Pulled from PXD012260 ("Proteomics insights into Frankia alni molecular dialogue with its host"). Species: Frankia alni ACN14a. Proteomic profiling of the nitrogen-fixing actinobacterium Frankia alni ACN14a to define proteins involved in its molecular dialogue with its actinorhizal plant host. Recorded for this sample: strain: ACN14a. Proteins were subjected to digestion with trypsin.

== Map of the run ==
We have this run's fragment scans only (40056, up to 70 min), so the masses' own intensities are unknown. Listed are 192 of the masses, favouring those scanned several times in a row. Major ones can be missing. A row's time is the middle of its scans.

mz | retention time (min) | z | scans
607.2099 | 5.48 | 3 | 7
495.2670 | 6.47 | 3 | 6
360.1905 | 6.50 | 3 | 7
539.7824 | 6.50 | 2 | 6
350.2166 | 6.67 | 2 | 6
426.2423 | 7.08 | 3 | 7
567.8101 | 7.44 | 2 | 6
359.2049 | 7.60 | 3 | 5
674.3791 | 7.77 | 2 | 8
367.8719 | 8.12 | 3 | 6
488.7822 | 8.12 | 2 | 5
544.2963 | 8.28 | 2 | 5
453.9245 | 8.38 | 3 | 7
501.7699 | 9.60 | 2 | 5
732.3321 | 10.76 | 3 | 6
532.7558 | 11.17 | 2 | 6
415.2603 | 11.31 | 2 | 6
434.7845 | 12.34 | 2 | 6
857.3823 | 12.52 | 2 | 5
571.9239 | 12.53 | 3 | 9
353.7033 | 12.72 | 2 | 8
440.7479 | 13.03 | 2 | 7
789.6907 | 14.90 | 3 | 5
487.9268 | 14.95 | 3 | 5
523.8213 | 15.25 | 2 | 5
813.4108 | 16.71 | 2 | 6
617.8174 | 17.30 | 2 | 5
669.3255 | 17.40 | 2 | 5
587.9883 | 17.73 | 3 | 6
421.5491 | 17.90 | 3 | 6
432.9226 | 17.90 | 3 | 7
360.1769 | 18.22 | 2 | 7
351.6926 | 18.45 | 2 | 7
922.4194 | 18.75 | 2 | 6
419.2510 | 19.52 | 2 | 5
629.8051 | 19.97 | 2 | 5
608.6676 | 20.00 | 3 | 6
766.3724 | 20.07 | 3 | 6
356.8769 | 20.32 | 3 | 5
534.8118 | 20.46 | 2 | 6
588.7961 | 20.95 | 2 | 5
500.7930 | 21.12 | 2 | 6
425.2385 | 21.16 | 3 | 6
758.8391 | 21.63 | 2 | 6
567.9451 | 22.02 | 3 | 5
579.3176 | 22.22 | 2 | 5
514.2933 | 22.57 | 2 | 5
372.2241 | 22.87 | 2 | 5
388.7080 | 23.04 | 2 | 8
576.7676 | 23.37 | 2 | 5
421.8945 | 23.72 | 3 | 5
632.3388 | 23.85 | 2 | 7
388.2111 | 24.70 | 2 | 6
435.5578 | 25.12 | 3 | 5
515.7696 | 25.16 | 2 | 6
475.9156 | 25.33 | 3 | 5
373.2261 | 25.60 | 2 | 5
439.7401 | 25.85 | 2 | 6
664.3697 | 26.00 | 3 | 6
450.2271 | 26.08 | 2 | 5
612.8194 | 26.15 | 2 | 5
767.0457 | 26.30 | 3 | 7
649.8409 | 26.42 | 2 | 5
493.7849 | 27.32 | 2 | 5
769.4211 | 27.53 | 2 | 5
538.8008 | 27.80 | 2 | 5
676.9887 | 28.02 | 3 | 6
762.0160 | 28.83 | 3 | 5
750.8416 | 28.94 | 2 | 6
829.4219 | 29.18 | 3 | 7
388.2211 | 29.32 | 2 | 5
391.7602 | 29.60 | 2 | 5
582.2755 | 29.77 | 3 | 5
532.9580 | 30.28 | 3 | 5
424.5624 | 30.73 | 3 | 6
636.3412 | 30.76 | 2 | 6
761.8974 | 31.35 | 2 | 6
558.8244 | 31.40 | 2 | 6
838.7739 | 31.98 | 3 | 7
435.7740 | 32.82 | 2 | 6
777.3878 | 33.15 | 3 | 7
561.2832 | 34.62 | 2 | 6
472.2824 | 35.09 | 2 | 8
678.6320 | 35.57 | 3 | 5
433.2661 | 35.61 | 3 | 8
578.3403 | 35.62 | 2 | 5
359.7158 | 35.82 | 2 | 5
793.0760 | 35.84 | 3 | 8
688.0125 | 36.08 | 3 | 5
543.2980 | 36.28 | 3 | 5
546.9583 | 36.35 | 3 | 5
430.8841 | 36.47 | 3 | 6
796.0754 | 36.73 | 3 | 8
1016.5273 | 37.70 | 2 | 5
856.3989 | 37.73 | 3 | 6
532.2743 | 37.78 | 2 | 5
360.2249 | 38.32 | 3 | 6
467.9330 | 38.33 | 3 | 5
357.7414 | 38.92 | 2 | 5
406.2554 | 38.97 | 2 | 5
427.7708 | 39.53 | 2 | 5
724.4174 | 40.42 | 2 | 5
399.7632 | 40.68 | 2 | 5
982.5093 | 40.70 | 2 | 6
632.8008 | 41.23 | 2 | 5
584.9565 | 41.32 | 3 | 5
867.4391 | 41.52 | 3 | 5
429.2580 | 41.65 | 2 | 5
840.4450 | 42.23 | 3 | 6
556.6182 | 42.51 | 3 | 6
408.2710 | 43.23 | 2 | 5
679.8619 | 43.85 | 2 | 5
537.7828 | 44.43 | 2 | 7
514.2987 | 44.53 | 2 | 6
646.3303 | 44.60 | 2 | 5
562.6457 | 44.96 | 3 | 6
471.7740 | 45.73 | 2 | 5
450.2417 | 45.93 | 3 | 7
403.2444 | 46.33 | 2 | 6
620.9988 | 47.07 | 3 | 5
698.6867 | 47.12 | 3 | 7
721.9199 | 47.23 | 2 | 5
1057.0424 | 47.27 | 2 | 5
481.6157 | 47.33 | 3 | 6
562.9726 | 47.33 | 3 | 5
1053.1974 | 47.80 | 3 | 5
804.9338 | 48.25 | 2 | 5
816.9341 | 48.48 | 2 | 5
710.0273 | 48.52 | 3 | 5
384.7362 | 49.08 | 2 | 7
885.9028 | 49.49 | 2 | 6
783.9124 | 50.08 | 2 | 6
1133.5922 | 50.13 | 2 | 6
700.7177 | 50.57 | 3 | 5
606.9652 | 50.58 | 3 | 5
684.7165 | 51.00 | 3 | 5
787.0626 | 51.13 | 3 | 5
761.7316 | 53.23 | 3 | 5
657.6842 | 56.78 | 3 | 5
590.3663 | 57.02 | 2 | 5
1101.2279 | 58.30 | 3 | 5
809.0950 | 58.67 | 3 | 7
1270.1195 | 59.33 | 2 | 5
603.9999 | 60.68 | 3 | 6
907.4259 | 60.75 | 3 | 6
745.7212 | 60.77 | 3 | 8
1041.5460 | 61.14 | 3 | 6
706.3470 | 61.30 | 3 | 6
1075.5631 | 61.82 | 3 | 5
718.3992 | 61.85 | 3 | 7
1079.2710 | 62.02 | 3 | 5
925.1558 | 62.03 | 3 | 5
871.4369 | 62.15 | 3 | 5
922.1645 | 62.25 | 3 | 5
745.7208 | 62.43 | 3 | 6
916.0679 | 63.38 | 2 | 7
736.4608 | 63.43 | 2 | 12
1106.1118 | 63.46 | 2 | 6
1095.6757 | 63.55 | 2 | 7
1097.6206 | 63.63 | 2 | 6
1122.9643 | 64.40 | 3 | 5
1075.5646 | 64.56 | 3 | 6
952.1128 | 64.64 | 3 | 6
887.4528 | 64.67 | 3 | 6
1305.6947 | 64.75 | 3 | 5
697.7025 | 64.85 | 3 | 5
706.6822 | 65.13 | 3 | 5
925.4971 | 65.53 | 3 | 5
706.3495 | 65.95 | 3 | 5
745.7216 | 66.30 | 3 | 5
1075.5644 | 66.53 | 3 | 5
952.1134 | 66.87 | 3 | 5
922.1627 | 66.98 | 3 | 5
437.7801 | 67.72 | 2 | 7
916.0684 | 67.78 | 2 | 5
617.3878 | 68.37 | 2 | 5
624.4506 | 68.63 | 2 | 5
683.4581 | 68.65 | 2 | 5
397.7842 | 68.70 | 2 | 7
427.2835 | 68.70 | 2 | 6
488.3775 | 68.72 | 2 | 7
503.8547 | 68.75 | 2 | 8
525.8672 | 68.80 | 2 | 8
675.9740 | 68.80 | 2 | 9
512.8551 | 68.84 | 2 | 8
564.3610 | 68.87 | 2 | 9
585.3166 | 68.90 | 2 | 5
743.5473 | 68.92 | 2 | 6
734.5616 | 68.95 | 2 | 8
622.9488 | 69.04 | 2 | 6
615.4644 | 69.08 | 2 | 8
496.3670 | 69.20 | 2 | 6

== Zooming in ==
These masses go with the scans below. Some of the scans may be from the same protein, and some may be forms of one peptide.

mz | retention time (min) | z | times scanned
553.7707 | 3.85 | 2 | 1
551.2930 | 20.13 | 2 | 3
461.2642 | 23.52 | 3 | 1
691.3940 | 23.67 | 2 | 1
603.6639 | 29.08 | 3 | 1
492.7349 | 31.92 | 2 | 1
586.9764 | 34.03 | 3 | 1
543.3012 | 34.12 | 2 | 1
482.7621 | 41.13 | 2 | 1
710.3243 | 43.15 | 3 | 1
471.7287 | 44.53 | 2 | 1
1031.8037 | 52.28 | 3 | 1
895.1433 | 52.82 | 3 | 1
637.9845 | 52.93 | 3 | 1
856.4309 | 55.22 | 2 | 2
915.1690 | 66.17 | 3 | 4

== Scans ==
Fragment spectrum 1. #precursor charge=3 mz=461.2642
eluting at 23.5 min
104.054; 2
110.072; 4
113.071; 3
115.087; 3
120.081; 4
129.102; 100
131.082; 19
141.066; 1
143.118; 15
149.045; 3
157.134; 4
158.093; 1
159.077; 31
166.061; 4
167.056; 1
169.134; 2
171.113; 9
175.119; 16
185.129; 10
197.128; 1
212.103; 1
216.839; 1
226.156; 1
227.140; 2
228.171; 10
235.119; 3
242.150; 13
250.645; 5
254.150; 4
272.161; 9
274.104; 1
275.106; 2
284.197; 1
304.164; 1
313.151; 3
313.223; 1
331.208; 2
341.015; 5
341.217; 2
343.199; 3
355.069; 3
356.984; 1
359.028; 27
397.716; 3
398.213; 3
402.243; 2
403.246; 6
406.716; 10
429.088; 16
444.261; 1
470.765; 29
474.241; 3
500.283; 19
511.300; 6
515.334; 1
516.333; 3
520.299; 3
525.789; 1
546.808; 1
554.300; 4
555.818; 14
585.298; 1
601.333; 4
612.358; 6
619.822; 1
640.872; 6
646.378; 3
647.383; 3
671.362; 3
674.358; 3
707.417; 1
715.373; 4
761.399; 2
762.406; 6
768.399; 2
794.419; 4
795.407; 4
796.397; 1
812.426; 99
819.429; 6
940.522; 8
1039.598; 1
Potential peptides:
#1 TGLAVKPNTPVER | 99%
Interpreted peaks: 131.082 = a2, 141.066 = b2-H2O, 143.118 = internal GL-CO, 157.134 = internal LA-CO, 158.093 = y1-NH3, 159.077 = b2, 169.134 = internal PV-CO, 171.113 = internal GL, 175.119 = y1, 185.129 = internal LA, 197.128 = internal PV, 212.103 = internal PN, 226.156 = internal KP, 228.171 = internal VK, 242.150 = internal GLA, 250.645 = y4++, 254.150 = b3-H2O, 272.161 = b3, 284.197 = internal LAV, 304.164 = y2, 313.151 = internal PNT, 341.217 = internal GLAV, 343.199 = b4, 397.716 = y7-H2O++, 406.716 = y7++, 470.765 = y8++, 500.283 = y4, 520.299 = y9++, 546.808 = y10-H2O++, 555.818 = y10++, 601.333 = y5, 612.358 = y11++, 640.872 = y12++, 715.373 = y6, 794.419 = y7-H2O, 795.407 = y7-NH3, 812.426 = y7, 940.522 = y8, 1039.598 = y9

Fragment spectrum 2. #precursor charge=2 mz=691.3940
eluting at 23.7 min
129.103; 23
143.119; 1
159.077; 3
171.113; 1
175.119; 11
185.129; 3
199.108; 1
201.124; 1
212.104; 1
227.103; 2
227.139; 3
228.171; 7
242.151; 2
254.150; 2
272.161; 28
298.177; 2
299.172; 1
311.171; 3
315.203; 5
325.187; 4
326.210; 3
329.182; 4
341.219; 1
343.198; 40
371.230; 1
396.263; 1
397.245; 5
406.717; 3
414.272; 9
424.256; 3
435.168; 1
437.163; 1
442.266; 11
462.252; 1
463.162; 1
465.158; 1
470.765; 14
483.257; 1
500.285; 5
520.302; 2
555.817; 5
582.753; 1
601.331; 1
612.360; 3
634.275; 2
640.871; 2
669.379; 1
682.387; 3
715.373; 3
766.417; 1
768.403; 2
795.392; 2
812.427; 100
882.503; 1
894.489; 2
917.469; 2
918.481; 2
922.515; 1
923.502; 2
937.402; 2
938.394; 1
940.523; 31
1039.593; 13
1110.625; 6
The same neutral mass as scan 1, in a different charge state and at about the same time. Recurring here: that scan's y7++, y8, y8++, y9, y9++, y10++, y11++ and y12++.
Potential peptides:
#1 TGLAVKPNTPVER | 99%
Interpreted peaks: 143.119 = internal GL-CO, 159.077 = b2, 171.113 = internal GL, 175.119 = y1, 185.129 = internal LA, 199.108 = internal TP, 212.104 = internal PN, 228.171 = internal VK, 242.151 = internal GLA, 254.150 = b3-H2O, 272.161 = b3, 298.177 = internal TPV, 315.203 = a4, 325.187 = b4-H2O, 341.219 = internal GLAV, 343.198 = b4, 396.263 = internal AVKP, 406.717 = y7++, 414.272 = a5, 424.256 = b5-H2O, 442.266 = b5, 462.252 = y8-NH3++, 470.765 = y8++, 483.257 = y4-NH3, 500.285 = y4, 520.302 = y9++, 555.817 = y10++, 601.331 = y5, 612.360 = y11++, 640.871 = y12++, 682.387 = precursor-H2O++, 715.373 = y6, 812.427 = y7, 882.503 = b9, 922.515 = y8-H2O, 923.502 = y8-NH3, 940.523 = y8, 1039.593 = y9, 1110.625 = y10

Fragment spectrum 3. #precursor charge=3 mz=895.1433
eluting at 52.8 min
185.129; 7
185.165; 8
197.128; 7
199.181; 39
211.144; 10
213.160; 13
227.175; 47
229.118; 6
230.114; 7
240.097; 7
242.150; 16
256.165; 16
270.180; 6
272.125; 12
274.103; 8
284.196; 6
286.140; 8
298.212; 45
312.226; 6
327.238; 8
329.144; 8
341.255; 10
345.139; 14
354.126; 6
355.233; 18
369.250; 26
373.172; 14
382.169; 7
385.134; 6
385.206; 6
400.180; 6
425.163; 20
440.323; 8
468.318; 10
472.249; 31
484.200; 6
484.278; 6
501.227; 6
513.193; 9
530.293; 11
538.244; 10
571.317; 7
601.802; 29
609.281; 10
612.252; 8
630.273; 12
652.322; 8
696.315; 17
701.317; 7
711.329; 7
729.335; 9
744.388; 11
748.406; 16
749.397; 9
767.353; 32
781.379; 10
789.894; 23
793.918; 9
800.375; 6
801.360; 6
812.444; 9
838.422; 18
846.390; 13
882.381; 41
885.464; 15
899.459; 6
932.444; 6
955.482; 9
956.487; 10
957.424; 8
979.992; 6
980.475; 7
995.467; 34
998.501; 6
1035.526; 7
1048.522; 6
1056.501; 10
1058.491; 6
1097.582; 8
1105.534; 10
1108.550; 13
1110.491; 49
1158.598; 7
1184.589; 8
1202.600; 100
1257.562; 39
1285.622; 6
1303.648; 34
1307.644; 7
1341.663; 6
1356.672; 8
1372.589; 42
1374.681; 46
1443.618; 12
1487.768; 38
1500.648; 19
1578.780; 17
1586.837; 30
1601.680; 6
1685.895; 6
Potential peptides:
#1 LLAAVEQSDAVVIATPGYHGGMSGLVK | 99%
Interpreted peaks: 185.129 = internal LA, 185.165 = internal VI-CO, 199.181 = a2, 213.160 = internal VI, 227.175 = b2, 229.118 = internal VE, 242.150 = internal AAV, 256.165 = internal LAA, 270.180 = internal AVV, 274.103 = internal SDA, 284.196 = internal VIA, 286.140 = internal DAV, 298.212 = b3, 312.226 = internal VVI, 341.255 = y3-H2O, 345.139 = internal EQS, 355.233 = internal LAAV, 369.250 = b4, 373.172 = internal SDAV, 385.206 = internal DAVV, 440.323 = a5, 468.318 = b5, 601.802 = y12++, 652.322 = y13++, 744.388 = y15++, 748.406 = y8, 793.918 = y16++, 812.444 = b8, 885.464 = y9, 979.992 = y20++, 998.501 = b10, 1035.526 = y21-NH3++, 1048.522 = y10, 1097.582 = b11, 1105.534 = y11, 1108.550 = y22++, 1184.589 = y12-H2O, 1202.600 = y12, 1285.622 = y13-H2O, 1303.648 = y13, 1356.672 = y14-H2O, 1374.681 = y14, 1487.768 = y15, 1586.837 = y16, 1685.895 = y17

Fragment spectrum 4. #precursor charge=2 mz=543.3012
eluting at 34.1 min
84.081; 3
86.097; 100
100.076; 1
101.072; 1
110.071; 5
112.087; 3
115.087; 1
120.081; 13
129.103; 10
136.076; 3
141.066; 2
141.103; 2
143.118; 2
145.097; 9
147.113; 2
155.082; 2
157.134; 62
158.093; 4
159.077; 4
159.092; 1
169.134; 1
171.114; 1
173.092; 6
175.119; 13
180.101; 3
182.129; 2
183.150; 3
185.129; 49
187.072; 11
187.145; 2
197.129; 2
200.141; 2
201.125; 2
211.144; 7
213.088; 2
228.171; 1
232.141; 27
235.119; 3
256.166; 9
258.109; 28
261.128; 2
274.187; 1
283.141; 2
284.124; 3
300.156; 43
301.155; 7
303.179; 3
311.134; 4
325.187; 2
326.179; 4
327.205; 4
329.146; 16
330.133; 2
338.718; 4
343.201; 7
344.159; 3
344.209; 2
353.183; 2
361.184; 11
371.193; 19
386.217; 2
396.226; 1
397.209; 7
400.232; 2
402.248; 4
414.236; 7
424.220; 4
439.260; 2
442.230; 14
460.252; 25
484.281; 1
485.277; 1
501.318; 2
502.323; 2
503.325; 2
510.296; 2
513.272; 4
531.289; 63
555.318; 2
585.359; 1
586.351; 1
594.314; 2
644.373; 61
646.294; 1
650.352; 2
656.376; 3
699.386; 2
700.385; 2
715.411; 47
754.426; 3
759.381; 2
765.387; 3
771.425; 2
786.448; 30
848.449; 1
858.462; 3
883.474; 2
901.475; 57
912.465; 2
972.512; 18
Potential peptides:
#1 LADAALAVEGR | 99%
Interpreted peaks: 86.097 = L/I immonium, 112.087 = R-NH3 immonium, 143.118 = internal AV-CO, 157.134 = a2, 158.093 = y1-NH3, 159.077 = internal AD-CO, 171.114 = internal AV, 175.119 = y1, 185.129 = b2, 187.072 = internal AD, 232.141 = y2, 256.166 = internal AAL, 258.109 = internal ADA, 300.156 = b3, 329.146 = internal ADAA, 344.159 = y3-NH3, 353.183 = b4-H2O, 361.184 = y3, 371.193 = b4, 414.236 = a5, 424.220 = b5-H2O, 442.230 = b5, 460.252 = y4, 531.289 = y5, 555.318 = b6, 644.373 = y6, 715.411 = y7, 786.448 = y8, 901.475 = y9, 972.512 = y10
Likely also present: QVVIEMNPR, 2+, precursor 543.29. Ions: 327.205 = b3, 386.217 = y3, 646.294 = y5, 759.381 = y6

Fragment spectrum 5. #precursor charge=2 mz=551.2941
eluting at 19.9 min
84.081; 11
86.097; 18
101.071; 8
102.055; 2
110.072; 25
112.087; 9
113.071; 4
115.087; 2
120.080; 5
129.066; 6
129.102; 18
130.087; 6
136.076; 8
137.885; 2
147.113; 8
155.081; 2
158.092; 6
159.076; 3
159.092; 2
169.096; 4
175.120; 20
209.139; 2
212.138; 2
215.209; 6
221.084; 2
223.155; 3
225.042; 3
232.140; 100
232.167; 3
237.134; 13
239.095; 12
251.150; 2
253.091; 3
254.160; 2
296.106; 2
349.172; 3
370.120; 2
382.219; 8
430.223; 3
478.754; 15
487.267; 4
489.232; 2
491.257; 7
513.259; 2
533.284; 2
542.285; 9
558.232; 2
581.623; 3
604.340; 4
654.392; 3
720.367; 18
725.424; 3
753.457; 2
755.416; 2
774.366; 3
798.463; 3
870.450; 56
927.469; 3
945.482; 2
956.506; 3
Potential peptides:
#1 GAPRPYLDGR | 99%
Interpreted peaks: 86.097 = L/I immonium, 101.071 = a2, 112.087 = R-NH3 immonium, 129.066 = b2, 136.076 = Y immonium, 158.092 = y1-NH3, 169.096 = internal AP, 175.120 = y1, 232.140 = y2, 254.160 = internal PR, 382.219 = b4, 430.223 = y7-NH3++, 478.754 = y8-NH3++, 487.267 = y8++, 489.232 = internal PYLD, 542.285 = precursor-H2O++, 720.367 = y6, 755.416 = b7, 870.450 = b8, 927.469 = b9, 956.506 = y8-NH3

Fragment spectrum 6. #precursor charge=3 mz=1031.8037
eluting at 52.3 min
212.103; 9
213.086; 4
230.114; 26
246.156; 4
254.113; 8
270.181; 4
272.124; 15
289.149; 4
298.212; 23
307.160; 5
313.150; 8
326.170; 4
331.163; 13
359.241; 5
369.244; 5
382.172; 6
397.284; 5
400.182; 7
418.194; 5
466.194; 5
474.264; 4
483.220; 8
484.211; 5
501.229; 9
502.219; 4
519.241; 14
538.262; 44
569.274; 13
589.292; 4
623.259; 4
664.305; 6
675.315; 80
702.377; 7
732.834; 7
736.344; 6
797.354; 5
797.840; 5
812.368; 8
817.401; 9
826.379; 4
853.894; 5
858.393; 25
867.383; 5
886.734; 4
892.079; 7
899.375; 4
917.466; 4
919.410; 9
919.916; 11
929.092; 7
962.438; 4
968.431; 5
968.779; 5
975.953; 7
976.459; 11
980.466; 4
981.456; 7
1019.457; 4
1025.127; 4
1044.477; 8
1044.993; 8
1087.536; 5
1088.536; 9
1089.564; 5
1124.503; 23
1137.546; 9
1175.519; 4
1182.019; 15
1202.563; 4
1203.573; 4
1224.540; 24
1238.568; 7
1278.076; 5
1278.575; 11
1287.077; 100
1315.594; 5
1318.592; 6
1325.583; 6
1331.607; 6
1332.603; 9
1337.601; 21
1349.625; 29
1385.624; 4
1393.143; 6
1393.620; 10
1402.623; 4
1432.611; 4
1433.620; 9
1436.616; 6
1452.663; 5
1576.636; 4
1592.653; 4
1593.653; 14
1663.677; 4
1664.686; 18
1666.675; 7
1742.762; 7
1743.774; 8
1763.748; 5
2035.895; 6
Potential peptides:
#1 STTQTPLDC(cam)HLMIEDPDRWAADYAER via the M+2 peak | 99%
Interpreted peaks: 212.103 = internal TQ-H2O, 213.086 = internal DP, 230.114 = internal TQ, 272.124 = b3-H2O, 313.150 = internal TTQ-H2O, 326.170 = internal PLD, 331.163 = internal TTQ, 400.182 = b4-H2O, 418.194 = b4, 501.229 = b5-H2O, 502.219 = b5-NH3, 519.241 = b5, 538.262 = y4, 569.274 = y9++, 623.259 = internal PLDC(cam)H, 675.315 = y11++, 732.834 = y12++, 736.344 = internal PLDC(cam)HL, 797.354 = y13++, 826.379 = b8-H2O, 853.894 = y14++, 919.410 = y15++, 919.916 = y15++ iso1, 975.953 = y16++, 976.459 = y16++ iso1, 981.456 = y8, 1025.127 = precursor-H2O+++, 1044.477 = y17++, 1124.503 = y18++, 1137.546 = y9, 1175.519 = b20-H2O++, 1182.019 = y19++, 1238.568 = y20++, 1278.076 = y21-H2O++, 1278.575 = y21-NH3++, 1287.077 = y21++, 1331.607 = y11-H2O, 1332.603 = y11-NH3, 1337.601 = y22++, 1349.625 = y11, 1385.624 = b12, 1393.143 = y23-NH3++, 1576.636 = y13-NH3, 1742.762 = b15, 1743.774 = b15 iso1

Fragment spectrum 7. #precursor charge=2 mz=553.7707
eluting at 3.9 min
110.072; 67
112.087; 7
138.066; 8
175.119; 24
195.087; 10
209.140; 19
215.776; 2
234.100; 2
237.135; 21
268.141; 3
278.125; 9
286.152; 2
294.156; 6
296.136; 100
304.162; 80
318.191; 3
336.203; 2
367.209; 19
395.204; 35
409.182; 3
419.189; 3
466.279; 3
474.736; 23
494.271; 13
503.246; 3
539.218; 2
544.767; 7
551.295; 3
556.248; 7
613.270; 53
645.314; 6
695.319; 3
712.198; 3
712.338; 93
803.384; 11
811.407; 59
Potential peptides:
#1 TGHVVGHDER | 99%
Interpreted peaks: 110.072 = H immonium, 112.087 = R-NH3 immonium, 175.119 = y1, 195.087 = internal GH, 209.140 = internal HV-CO, 237.135 = internal HV, 268.141 = a3, 278.125 = b3-H2O, 286.152 = y2-H2O, 294.156 = internal GHV, 296.136 = b3, 304.162 = y2, 336.203 = internal HVV, 367.209 = a4, 395.204 = b4, 409.182 = internal VGHD, 419.189 = y3, 466.279 = a5, 474.736 = y8++, 494.271 = b5, 503.246 = y9++, 539.218 = y4-NH3, 544.767 = precursor-H2O++, 551.295 = b6, 556.248 = y4, 613.270 = y5, 712.338 = y6, 803.384 = b8, 811.407 = y7

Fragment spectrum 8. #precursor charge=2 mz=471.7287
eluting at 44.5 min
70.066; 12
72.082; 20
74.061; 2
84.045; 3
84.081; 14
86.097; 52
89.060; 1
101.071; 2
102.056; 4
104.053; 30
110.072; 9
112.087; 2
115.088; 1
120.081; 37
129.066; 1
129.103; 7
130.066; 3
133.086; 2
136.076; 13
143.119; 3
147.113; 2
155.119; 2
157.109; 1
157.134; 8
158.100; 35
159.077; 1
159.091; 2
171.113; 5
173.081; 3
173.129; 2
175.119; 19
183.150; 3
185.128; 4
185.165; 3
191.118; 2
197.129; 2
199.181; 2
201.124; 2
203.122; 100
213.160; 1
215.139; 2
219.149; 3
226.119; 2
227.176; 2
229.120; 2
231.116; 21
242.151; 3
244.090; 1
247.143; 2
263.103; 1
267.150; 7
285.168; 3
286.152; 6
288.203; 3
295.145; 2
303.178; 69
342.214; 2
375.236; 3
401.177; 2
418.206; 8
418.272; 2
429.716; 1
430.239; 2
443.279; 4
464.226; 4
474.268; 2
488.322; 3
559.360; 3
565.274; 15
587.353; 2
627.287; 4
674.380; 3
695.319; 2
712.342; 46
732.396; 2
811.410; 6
Potential peptides:
#1 MVFFDQR | 99%
Interpreted peaks: 72.082 = V immonium, 84.045 = Q-NH3 immonium, 101.071 = Q immonium, 104.053 = M immonium, 112.087 = R-NH3 immonium, 120.081 = F immonium, 157.109 = y1-H2O, 175.119 = y1, 203.122 = a2, 219.149 = internal VF-CO, 231.116 = b2, 247.143 = internal VF, 263.103 = internal FD, 267.150 = internal FF-CO, 285.168 = y2-H2O, 286.152 = y2-NH3, 295.145 = internal FF, 303.178 = y2, 401.177 = y3-NH3, 418.206 = y3, 565.274 = y4, 695.319 = y5-NH3, 712.342 = y5, 811.410 = y6

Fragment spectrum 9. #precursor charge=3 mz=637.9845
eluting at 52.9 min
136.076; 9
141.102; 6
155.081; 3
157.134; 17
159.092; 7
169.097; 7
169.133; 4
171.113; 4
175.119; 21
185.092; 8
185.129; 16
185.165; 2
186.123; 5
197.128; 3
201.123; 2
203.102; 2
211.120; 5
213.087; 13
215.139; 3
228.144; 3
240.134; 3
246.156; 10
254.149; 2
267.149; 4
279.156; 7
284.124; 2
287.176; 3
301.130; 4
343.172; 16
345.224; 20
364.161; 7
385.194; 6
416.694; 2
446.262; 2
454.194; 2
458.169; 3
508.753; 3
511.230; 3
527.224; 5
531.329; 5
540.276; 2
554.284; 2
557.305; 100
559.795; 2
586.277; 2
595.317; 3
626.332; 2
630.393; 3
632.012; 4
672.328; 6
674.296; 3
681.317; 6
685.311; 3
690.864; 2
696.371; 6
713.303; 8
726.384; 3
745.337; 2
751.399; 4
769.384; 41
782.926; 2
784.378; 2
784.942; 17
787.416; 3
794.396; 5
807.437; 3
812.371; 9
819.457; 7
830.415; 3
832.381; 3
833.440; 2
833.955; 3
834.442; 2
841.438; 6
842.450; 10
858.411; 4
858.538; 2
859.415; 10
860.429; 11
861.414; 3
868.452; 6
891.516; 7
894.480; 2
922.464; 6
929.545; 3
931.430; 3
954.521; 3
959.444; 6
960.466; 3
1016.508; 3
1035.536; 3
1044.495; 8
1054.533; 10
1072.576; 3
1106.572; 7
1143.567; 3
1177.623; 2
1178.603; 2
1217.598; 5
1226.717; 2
Potential peptides:
#1 LAFPEHYWVPDPDAVR | 99%
Interpreted peaks: 136.076 = Y immonium, 157.134 = a2, 159.092 = W immonium, 169.133 = internal VP-CO, 171.113 = internal AV, 175.119 = y1, 185.092 = internal PD-CO, 185.129 = b2, 197.128 = internal VP, 213.087 = internal PD, 279.156 = y5++, 284.124 = internal PDA, 301.130 = internal HY, 345.224 = y3, 364.161 = internal PEH, 385.194 = y7++, 511.230 = internal FPEH, 527.224 = internal PEHY, 557.305 = y5, 586.277 = internal HYWV, 672.328 = y6, 713.303 = internal PEHYW, 769.384 = y7, 812.371 = internal PEHYWV, 830.415 = a7, 858.411 = b7, 868.452 = y8, 1044.495 = b8, 1054.533 = y9, 1143.567 = b9, 1217.598 = y10

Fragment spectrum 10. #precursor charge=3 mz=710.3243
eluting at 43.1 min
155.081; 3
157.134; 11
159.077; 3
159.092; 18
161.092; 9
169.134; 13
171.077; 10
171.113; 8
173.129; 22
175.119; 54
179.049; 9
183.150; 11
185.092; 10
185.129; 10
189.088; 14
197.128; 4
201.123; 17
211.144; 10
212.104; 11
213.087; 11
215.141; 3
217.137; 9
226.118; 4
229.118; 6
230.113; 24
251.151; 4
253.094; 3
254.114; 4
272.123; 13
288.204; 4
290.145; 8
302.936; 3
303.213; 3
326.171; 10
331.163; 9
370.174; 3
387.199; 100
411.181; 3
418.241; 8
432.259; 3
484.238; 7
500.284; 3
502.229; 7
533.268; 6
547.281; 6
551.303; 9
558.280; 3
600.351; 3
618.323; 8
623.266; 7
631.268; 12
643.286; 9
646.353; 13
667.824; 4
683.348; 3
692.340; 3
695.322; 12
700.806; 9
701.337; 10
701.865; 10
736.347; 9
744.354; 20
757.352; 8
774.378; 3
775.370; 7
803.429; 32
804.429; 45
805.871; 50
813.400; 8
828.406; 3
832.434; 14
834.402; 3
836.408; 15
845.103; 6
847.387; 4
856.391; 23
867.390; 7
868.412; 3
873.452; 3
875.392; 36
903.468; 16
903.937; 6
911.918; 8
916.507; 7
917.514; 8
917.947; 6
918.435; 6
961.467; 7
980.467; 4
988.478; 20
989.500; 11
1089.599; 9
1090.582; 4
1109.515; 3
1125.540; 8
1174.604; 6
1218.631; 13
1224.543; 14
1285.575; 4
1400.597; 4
Potential peptides:
#1 STTQTPLDC(cam)HLMIEDPDR | 99%
Interpreted peaks: 161.092 = a2, 171.077 = b2-H2O, 175.119 = y1, 189.088 = b2, 272.123 = b3-H2O, 290.145 = y2, 326.171 = internal PLD, 331.163 = internal TTQ, 370.174 = y3-NH3, 387.199 = y3, 411.181 = internal C(cam)HL, 502.229 = y4, 623.266 = internal PLDC(cam)H, 631.268 = y5, 643.286 = y10++, 700.806 = y11++, 736.347 = internal PLDC(cam)HL, 744.354 = y6, 757.352 = y12++, 805.871 = y13++, 847.387 = y14-H2O++, 856.391 = y14++, 875.392 = y7, 911.918 = b16-NH3++, 988.478 = y8, 1125.540 = y9, 1285.575 = y10, 1400.597 = y11

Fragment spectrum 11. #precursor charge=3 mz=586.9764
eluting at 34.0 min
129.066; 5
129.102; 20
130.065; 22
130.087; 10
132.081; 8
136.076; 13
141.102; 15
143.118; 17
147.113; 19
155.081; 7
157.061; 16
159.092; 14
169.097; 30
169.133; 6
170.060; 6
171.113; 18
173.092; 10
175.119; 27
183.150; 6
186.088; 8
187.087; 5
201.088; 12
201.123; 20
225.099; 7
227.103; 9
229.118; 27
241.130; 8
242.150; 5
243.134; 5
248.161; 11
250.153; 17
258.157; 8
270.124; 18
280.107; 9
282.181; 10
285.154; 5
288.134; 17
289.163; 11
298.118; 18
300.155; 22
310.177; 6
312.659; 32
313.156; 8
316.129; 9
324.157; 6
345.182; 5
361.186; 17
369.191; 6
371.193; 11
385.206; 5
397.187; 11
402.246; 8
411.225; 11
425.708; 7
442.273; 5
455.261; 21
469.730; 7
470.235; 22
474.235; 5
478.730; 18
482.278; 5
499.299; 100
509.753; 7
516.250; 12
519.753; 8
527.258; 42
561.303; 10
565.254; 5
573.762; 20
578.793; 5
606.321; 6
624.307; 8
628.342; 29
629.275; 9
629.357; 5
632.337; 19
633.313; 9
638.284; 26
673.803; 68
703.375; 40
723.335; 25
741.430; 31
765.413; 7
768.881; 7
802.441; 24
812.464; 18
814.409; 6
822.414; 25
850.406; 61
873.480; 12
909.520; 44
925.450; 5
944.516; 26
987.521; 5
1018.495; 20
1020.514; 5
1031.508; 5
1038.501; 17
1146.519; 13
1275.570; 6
Potential peptides:
#1 TRPDGPPEPALEPIGGR | 99%
Interpreted peaks: 175.119 = y1, 241.130 = b2-NH3, 250.153 = y5++, 258.157 = b2, 282.181 = internal PAL, 289.163 = y3, 312.659 = b6++, 324.157 = internal PPE, 361.186 = b7++, 369.191 = internal RPD, 402.246 = y4, 411.225 = internal EPAL, 425.708 = b8++, 455.261 = y9++, 470.235 = b4, 474.235 = b9++, 482.278 = y5-NH3, 499.299 = y5, 509.753 = b10++, 527.258 = b5, 624.307 = b6, 628.342 = y6, 741.430 = y7, 812.464 = y8, 822.414 = a8, 850.406 = b8, 909.520 = y9, 1018.495 = b10
Likely also present: VEAAVAASLADR, 2+, precursor 586.82. Ions: 229.118 = b2, 300.155 = b3, 371.193 = b4, 561.303 = y5, 632.337 = y6, 703.375 = y7, 802.441 = y8, 873.480 = y9, 944.516 = y10

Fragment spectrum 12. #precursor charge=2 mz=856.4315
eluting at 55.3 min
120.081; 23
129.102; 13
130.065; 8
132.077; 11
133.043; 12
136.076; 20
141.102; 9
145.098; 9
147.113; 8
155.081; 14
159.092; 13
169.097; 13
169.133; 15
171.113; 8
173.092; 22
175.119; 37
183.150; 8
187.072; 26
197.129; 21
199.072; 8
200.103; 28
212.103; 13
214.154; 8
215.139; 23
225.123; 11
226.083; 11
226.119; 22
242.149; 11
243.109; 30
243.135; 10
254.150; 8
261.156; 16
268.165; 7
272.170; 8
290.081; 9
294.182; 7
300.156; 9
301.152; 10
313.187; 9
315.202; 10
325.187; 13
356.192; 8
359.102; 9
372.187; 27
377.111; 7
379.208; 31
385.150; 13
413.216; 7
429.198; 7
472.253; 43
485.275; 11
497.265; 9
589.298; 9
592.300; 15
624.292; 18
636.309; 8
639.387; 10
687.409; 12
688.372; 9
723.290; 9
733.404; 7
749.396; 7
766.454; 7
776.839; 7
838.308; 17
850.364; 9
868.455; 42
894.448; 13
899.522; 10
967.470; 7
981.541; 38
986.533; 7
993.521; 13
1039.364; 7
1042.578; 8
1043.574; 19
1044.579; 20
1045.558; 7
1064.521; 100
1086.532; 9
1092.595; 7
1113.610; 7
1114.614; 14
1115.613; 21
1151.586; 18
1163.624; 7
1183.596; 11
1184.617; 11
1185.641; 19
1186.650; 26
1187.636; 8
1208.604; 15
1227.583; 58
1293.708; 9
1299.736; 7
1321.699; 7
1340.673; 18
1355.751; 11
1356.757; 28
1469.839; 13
Potential peptides:
#1 ATAQIYPSMLAADFGR | 99%
Interpreted peaks: 120.081 = F immonium, 136.076 = Y immonium, 145.098 = a2, 155.081 = b2-H2O, 173.092 = b2, 175.119 = y1, 226.119 = b3-H2O, 301.152 = internal TAQ, 313.187 = internal AQI, 372.187 = b4, 379.208 = y3, 485.275 = b5, 636.309 = y6, 749.396 = y7, 967.470 = y9, 1064.521 = y10, 1227.583 = y11, 1340.673 = y12

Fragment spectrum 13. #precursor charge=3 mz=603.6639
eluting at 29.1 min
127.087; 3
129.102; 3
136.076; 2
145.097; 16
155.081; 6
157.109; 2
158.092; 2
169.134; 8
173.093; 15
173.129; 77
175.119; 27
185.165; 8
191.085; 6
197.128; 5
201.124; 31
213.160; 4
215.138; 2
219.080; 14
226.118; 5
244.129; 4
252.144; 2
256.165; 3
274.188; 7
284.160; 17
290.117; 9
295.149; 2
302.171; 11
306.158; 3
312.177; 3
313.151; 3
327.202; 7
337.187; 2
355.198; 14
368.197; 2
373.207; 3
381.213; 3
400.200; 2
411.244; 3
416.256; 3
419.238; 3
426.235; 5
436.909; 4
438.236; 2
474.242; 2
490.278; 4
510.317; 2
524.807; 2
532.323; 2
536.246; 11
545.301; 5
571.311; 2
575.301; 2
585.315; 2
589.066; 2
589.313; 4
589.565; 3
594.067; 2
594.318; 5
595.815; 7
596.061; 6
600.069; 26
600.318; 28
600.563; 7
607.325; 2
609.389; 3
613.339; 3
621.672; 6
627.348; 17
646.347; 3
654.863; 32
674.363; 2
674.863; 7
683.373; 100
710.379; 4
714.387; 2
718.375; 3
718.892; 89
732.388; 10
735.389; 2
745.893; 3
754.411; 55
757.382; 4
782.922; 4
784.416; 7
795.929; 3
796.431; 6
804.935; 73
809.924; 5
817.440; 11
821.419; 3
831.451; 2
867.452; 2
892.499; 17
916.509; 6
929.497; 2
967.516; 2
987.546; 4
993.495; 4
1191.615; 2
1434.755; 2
Potential peptides:
#1 SLTAAGPYRPGEVVVHR | 99%
Interpreted peaks: 127.087 = internal GP-CO, 136.076 = Y immonium, 145.097 = internal TA-CO, 155.081 = internal GP, 157.109 = y1-H2O, 158.092 = y1-NH3, 173.093 = internal TA, 173.129 = a2, 175.119 = y1, 197.128 = internal LT-H2O, 201.124 = b2, 215.138 = internal LT, 226.118 = internal AGP, 244.129 = internal TAA, 284.160 = b3-H2O, 295.149 = y2-NH3, 302.171 = b3, 312.177 = y2, 355.198 = b4-H2O, 373.207 = b4, 411.244 = y3, 426.235 = b5-H2O, 510.317 = y4, 524.807 = y9++, 609.389 = y5, 646.347 = y11-NH3++, 654.863 = y11++, 674.363 = y12-H2O++, 674.863 = y12-NH3++, 683.373 = y12++, 710.379 = y13-NH3++, 718.892 = y13++, 745.893 = y14-NH3++, 754.411 = y14++, 795.929 = y15-H2O++, 804.935 = y15++, 892.499 = y8

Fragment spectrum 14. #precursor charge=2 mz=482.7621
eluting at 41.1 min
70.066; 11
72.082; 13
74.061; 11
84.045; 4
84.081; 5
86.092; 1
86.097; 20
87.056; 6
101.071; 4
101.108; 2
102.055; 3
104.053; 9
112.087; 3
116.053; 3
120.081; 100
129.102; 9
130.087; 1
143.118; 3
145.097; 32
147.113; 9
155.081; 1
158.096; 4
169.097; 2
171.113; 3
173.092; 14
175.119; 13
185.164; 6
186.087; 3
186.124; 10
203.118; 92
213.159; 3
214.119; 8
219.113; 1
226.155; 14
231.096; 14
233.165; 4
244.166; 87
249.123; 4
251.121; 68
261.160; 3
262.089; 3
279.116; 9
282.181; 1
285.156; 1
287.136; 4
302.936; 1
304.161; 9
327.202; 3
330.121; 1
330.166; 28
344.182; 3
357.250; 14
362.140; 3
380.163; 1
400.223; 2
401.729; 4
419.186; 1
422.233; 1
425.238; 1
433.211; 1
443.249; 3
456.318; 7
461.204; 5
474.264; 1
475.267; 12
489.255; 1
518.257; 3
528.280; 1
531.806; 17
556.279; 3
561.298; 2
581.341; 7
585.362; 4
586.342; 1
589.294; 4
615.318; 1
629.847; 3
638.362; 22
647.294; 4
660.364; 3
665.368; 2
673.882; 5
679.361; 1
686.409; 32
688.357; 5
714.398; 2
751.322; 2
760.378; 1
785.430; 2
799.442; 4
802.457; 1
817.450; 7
Potential peptides:
#1 FMTEVLPK | 99%
Interpreted peaks: 70.066 = P immonium, 72.082 = V immonium, 74.061 = T immonium, 84.045 = E-H2O immonium, 84.081 = K-NH3 immonium, 86.097 = L/I immonium, 101.108 = K immonium, 102.055 = E immonium, 104.053 = M immonium, 120.081 = F immonium, 129.102 = y1-H2O, 130.087 = y1-NH3, 147.113 = y1, 185.164 = internal VL-CO, 213.159 = internal VL, 226.155 = y2-H2O, 231.096 = internal TE, 244.166 = y2, 251.121 = a2, 279.116 = b2, 330.166 = internal TEV, 357.250 = y3, 362.140 = internal MTE, 380.163 = b3, 400.223 = y7-H2O++, 443.249 = internal TEVL, 456.318 = y4, 461.204 = internal MTEV, 585.362 = y5, 686.409 = y6, 799.442 = y7-H2O, 817.450 = y7

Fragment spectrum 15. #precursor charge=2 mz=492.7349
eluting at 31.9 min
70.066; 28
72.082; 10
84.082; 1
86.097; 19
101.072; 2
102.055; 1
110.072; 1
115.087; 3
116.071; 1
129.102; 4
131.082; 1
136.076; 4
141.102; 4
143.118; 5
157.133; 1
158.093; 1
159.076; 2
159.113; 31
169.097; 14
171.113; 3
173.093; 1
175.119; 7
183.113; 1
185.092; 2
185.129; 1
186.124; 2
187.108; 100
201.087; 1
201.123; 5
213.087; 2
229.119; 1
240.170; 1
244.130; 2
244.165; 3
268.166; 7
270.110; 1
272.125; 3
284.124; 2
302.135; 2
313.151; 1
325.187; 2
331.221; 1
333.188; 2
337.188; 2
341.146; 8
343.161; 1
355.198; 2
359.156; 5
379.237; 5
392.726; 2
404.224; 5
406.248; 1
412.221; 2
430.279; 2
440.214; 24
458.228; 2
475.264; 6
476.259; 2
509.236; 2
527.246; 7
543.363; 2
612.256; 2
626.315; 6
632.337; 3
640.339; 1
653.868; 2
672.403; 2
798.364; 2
Potential peptides:
#1 SVGDPAVGDPA | 99%
Interpreted peaks: 70.066 = P immonium, 72.082 = V immonium, 143.118 = internal AV-CO, 159.113 = a2, 169.097 = b2-H2O, 171.113 = internal AV, 185.092 = internal DP-CO, 187.108 = b2, 213.087 = internal DP, 244.130 = b3, 268.166 = internal PAV, 270.110 = internal GDP, 272.125 = internal VGD, 284.124 = y3-H2O, 302.135 = y3, 325.187 = internal PAVG, 341.146 = b4-H2O, 343.161 = internal AVGD, 359.156 = b4, 440.214 = y5-H2O, 458.228 = y5, 509.236 = b6-H2O, 527.246 = b6, 626.315 = b7, 798.364 = b9

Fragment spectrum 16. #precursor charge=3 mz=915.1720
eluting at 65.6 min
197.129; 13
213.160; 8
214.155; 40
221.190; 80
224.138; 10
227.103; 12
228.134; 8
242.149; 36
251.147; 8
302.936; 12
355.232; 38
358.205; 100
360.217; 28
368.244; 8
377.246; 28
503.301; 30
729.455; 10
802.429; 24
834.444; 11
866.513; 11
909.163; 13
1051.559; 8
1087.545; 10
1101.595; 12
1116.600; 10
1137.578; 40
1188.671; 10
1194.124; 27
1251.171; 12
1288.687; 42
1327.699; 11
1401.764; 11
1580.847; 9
Potential peptides: no reliable match

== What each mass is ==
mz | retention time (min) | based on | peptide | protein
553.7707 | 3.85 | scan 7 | TGHVVGHDER | DUF402 domain-containing protein (Q0RI07)
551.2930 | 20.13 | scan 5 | GAPRPYLDGR | ssuE
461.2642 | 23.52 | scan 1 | TGLAVKPNTPVER | rpe
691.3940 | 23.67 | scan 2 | TGLAVKPNTPVER | rpe
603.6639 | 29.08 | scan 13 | SLTAAGPYRPGEVVVHR | DUF402 domain-containing protein (Q0RI07)
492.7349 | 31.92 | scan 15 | SVGDPAVGDPA | rpe
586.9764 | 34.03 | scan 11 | TRPDGPPEPALEPIGGR | AB hydrolase-1 domain-containing protein (Q0RRM7)
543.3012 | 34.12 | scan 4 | LADAALAVEGR | rpe
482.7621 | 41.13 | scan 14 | FMTEVLPK | rpe
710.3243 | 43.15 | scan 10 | STTQTPLDC(cam)HLMIEDPDR | rpe
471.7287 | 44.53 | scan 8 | MVFFDQR | AB hydrolase-1 domain-containing protein (Q0RRM7)
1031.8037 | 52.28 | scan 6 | STTQTPLDC(cam)HLMIEDPDRWAADYAER via the M+2 peak | rpe
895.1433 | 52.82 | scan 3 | LLAAVEQSDAVVIATPGYHGGMSGLVK | ssuE
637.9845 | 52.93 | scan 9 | LAFPEHYWVPDPDAVR | DUF402 domain-containing protein (Q0RI07)
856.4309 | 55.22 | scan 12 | ATAQIYPSMLAADFGR | rpe
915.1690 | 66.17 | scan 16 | unknown | -

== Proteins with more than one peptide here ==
- Scans 1, 2, 4, 6, 10, 12, 14 and 15: 7 peptides of Ribulose-phosphate 3-epimerase (rpe, Q0RF91). These scans cover residues 2-28, 57-82, 111-123, 148-155 and 235-245 of its 245 residues.
- Scans 3 and 5: 2 peptides of NADPH-dependent FMN reductase (Flavine mononucleotide reductase) (ssuE, Q0RE49). These scans cover residues 60-86 and 97-106 of its 185 residues.
- Scans 7, 9 and 13: 3 peptides of DUF402 domain-containing protein (FRAAL4223, Q0RI07). These scans cover residues 73-89, 101-110 and 231-246 of its 291 residues.
- Scans 8 and 11: 2 peptides of AB hydrolase-1 domain-containing protein (FRAAL1126, Q0RRM7). These scans cover residues 22-38 and 90-96 of its 380 residues.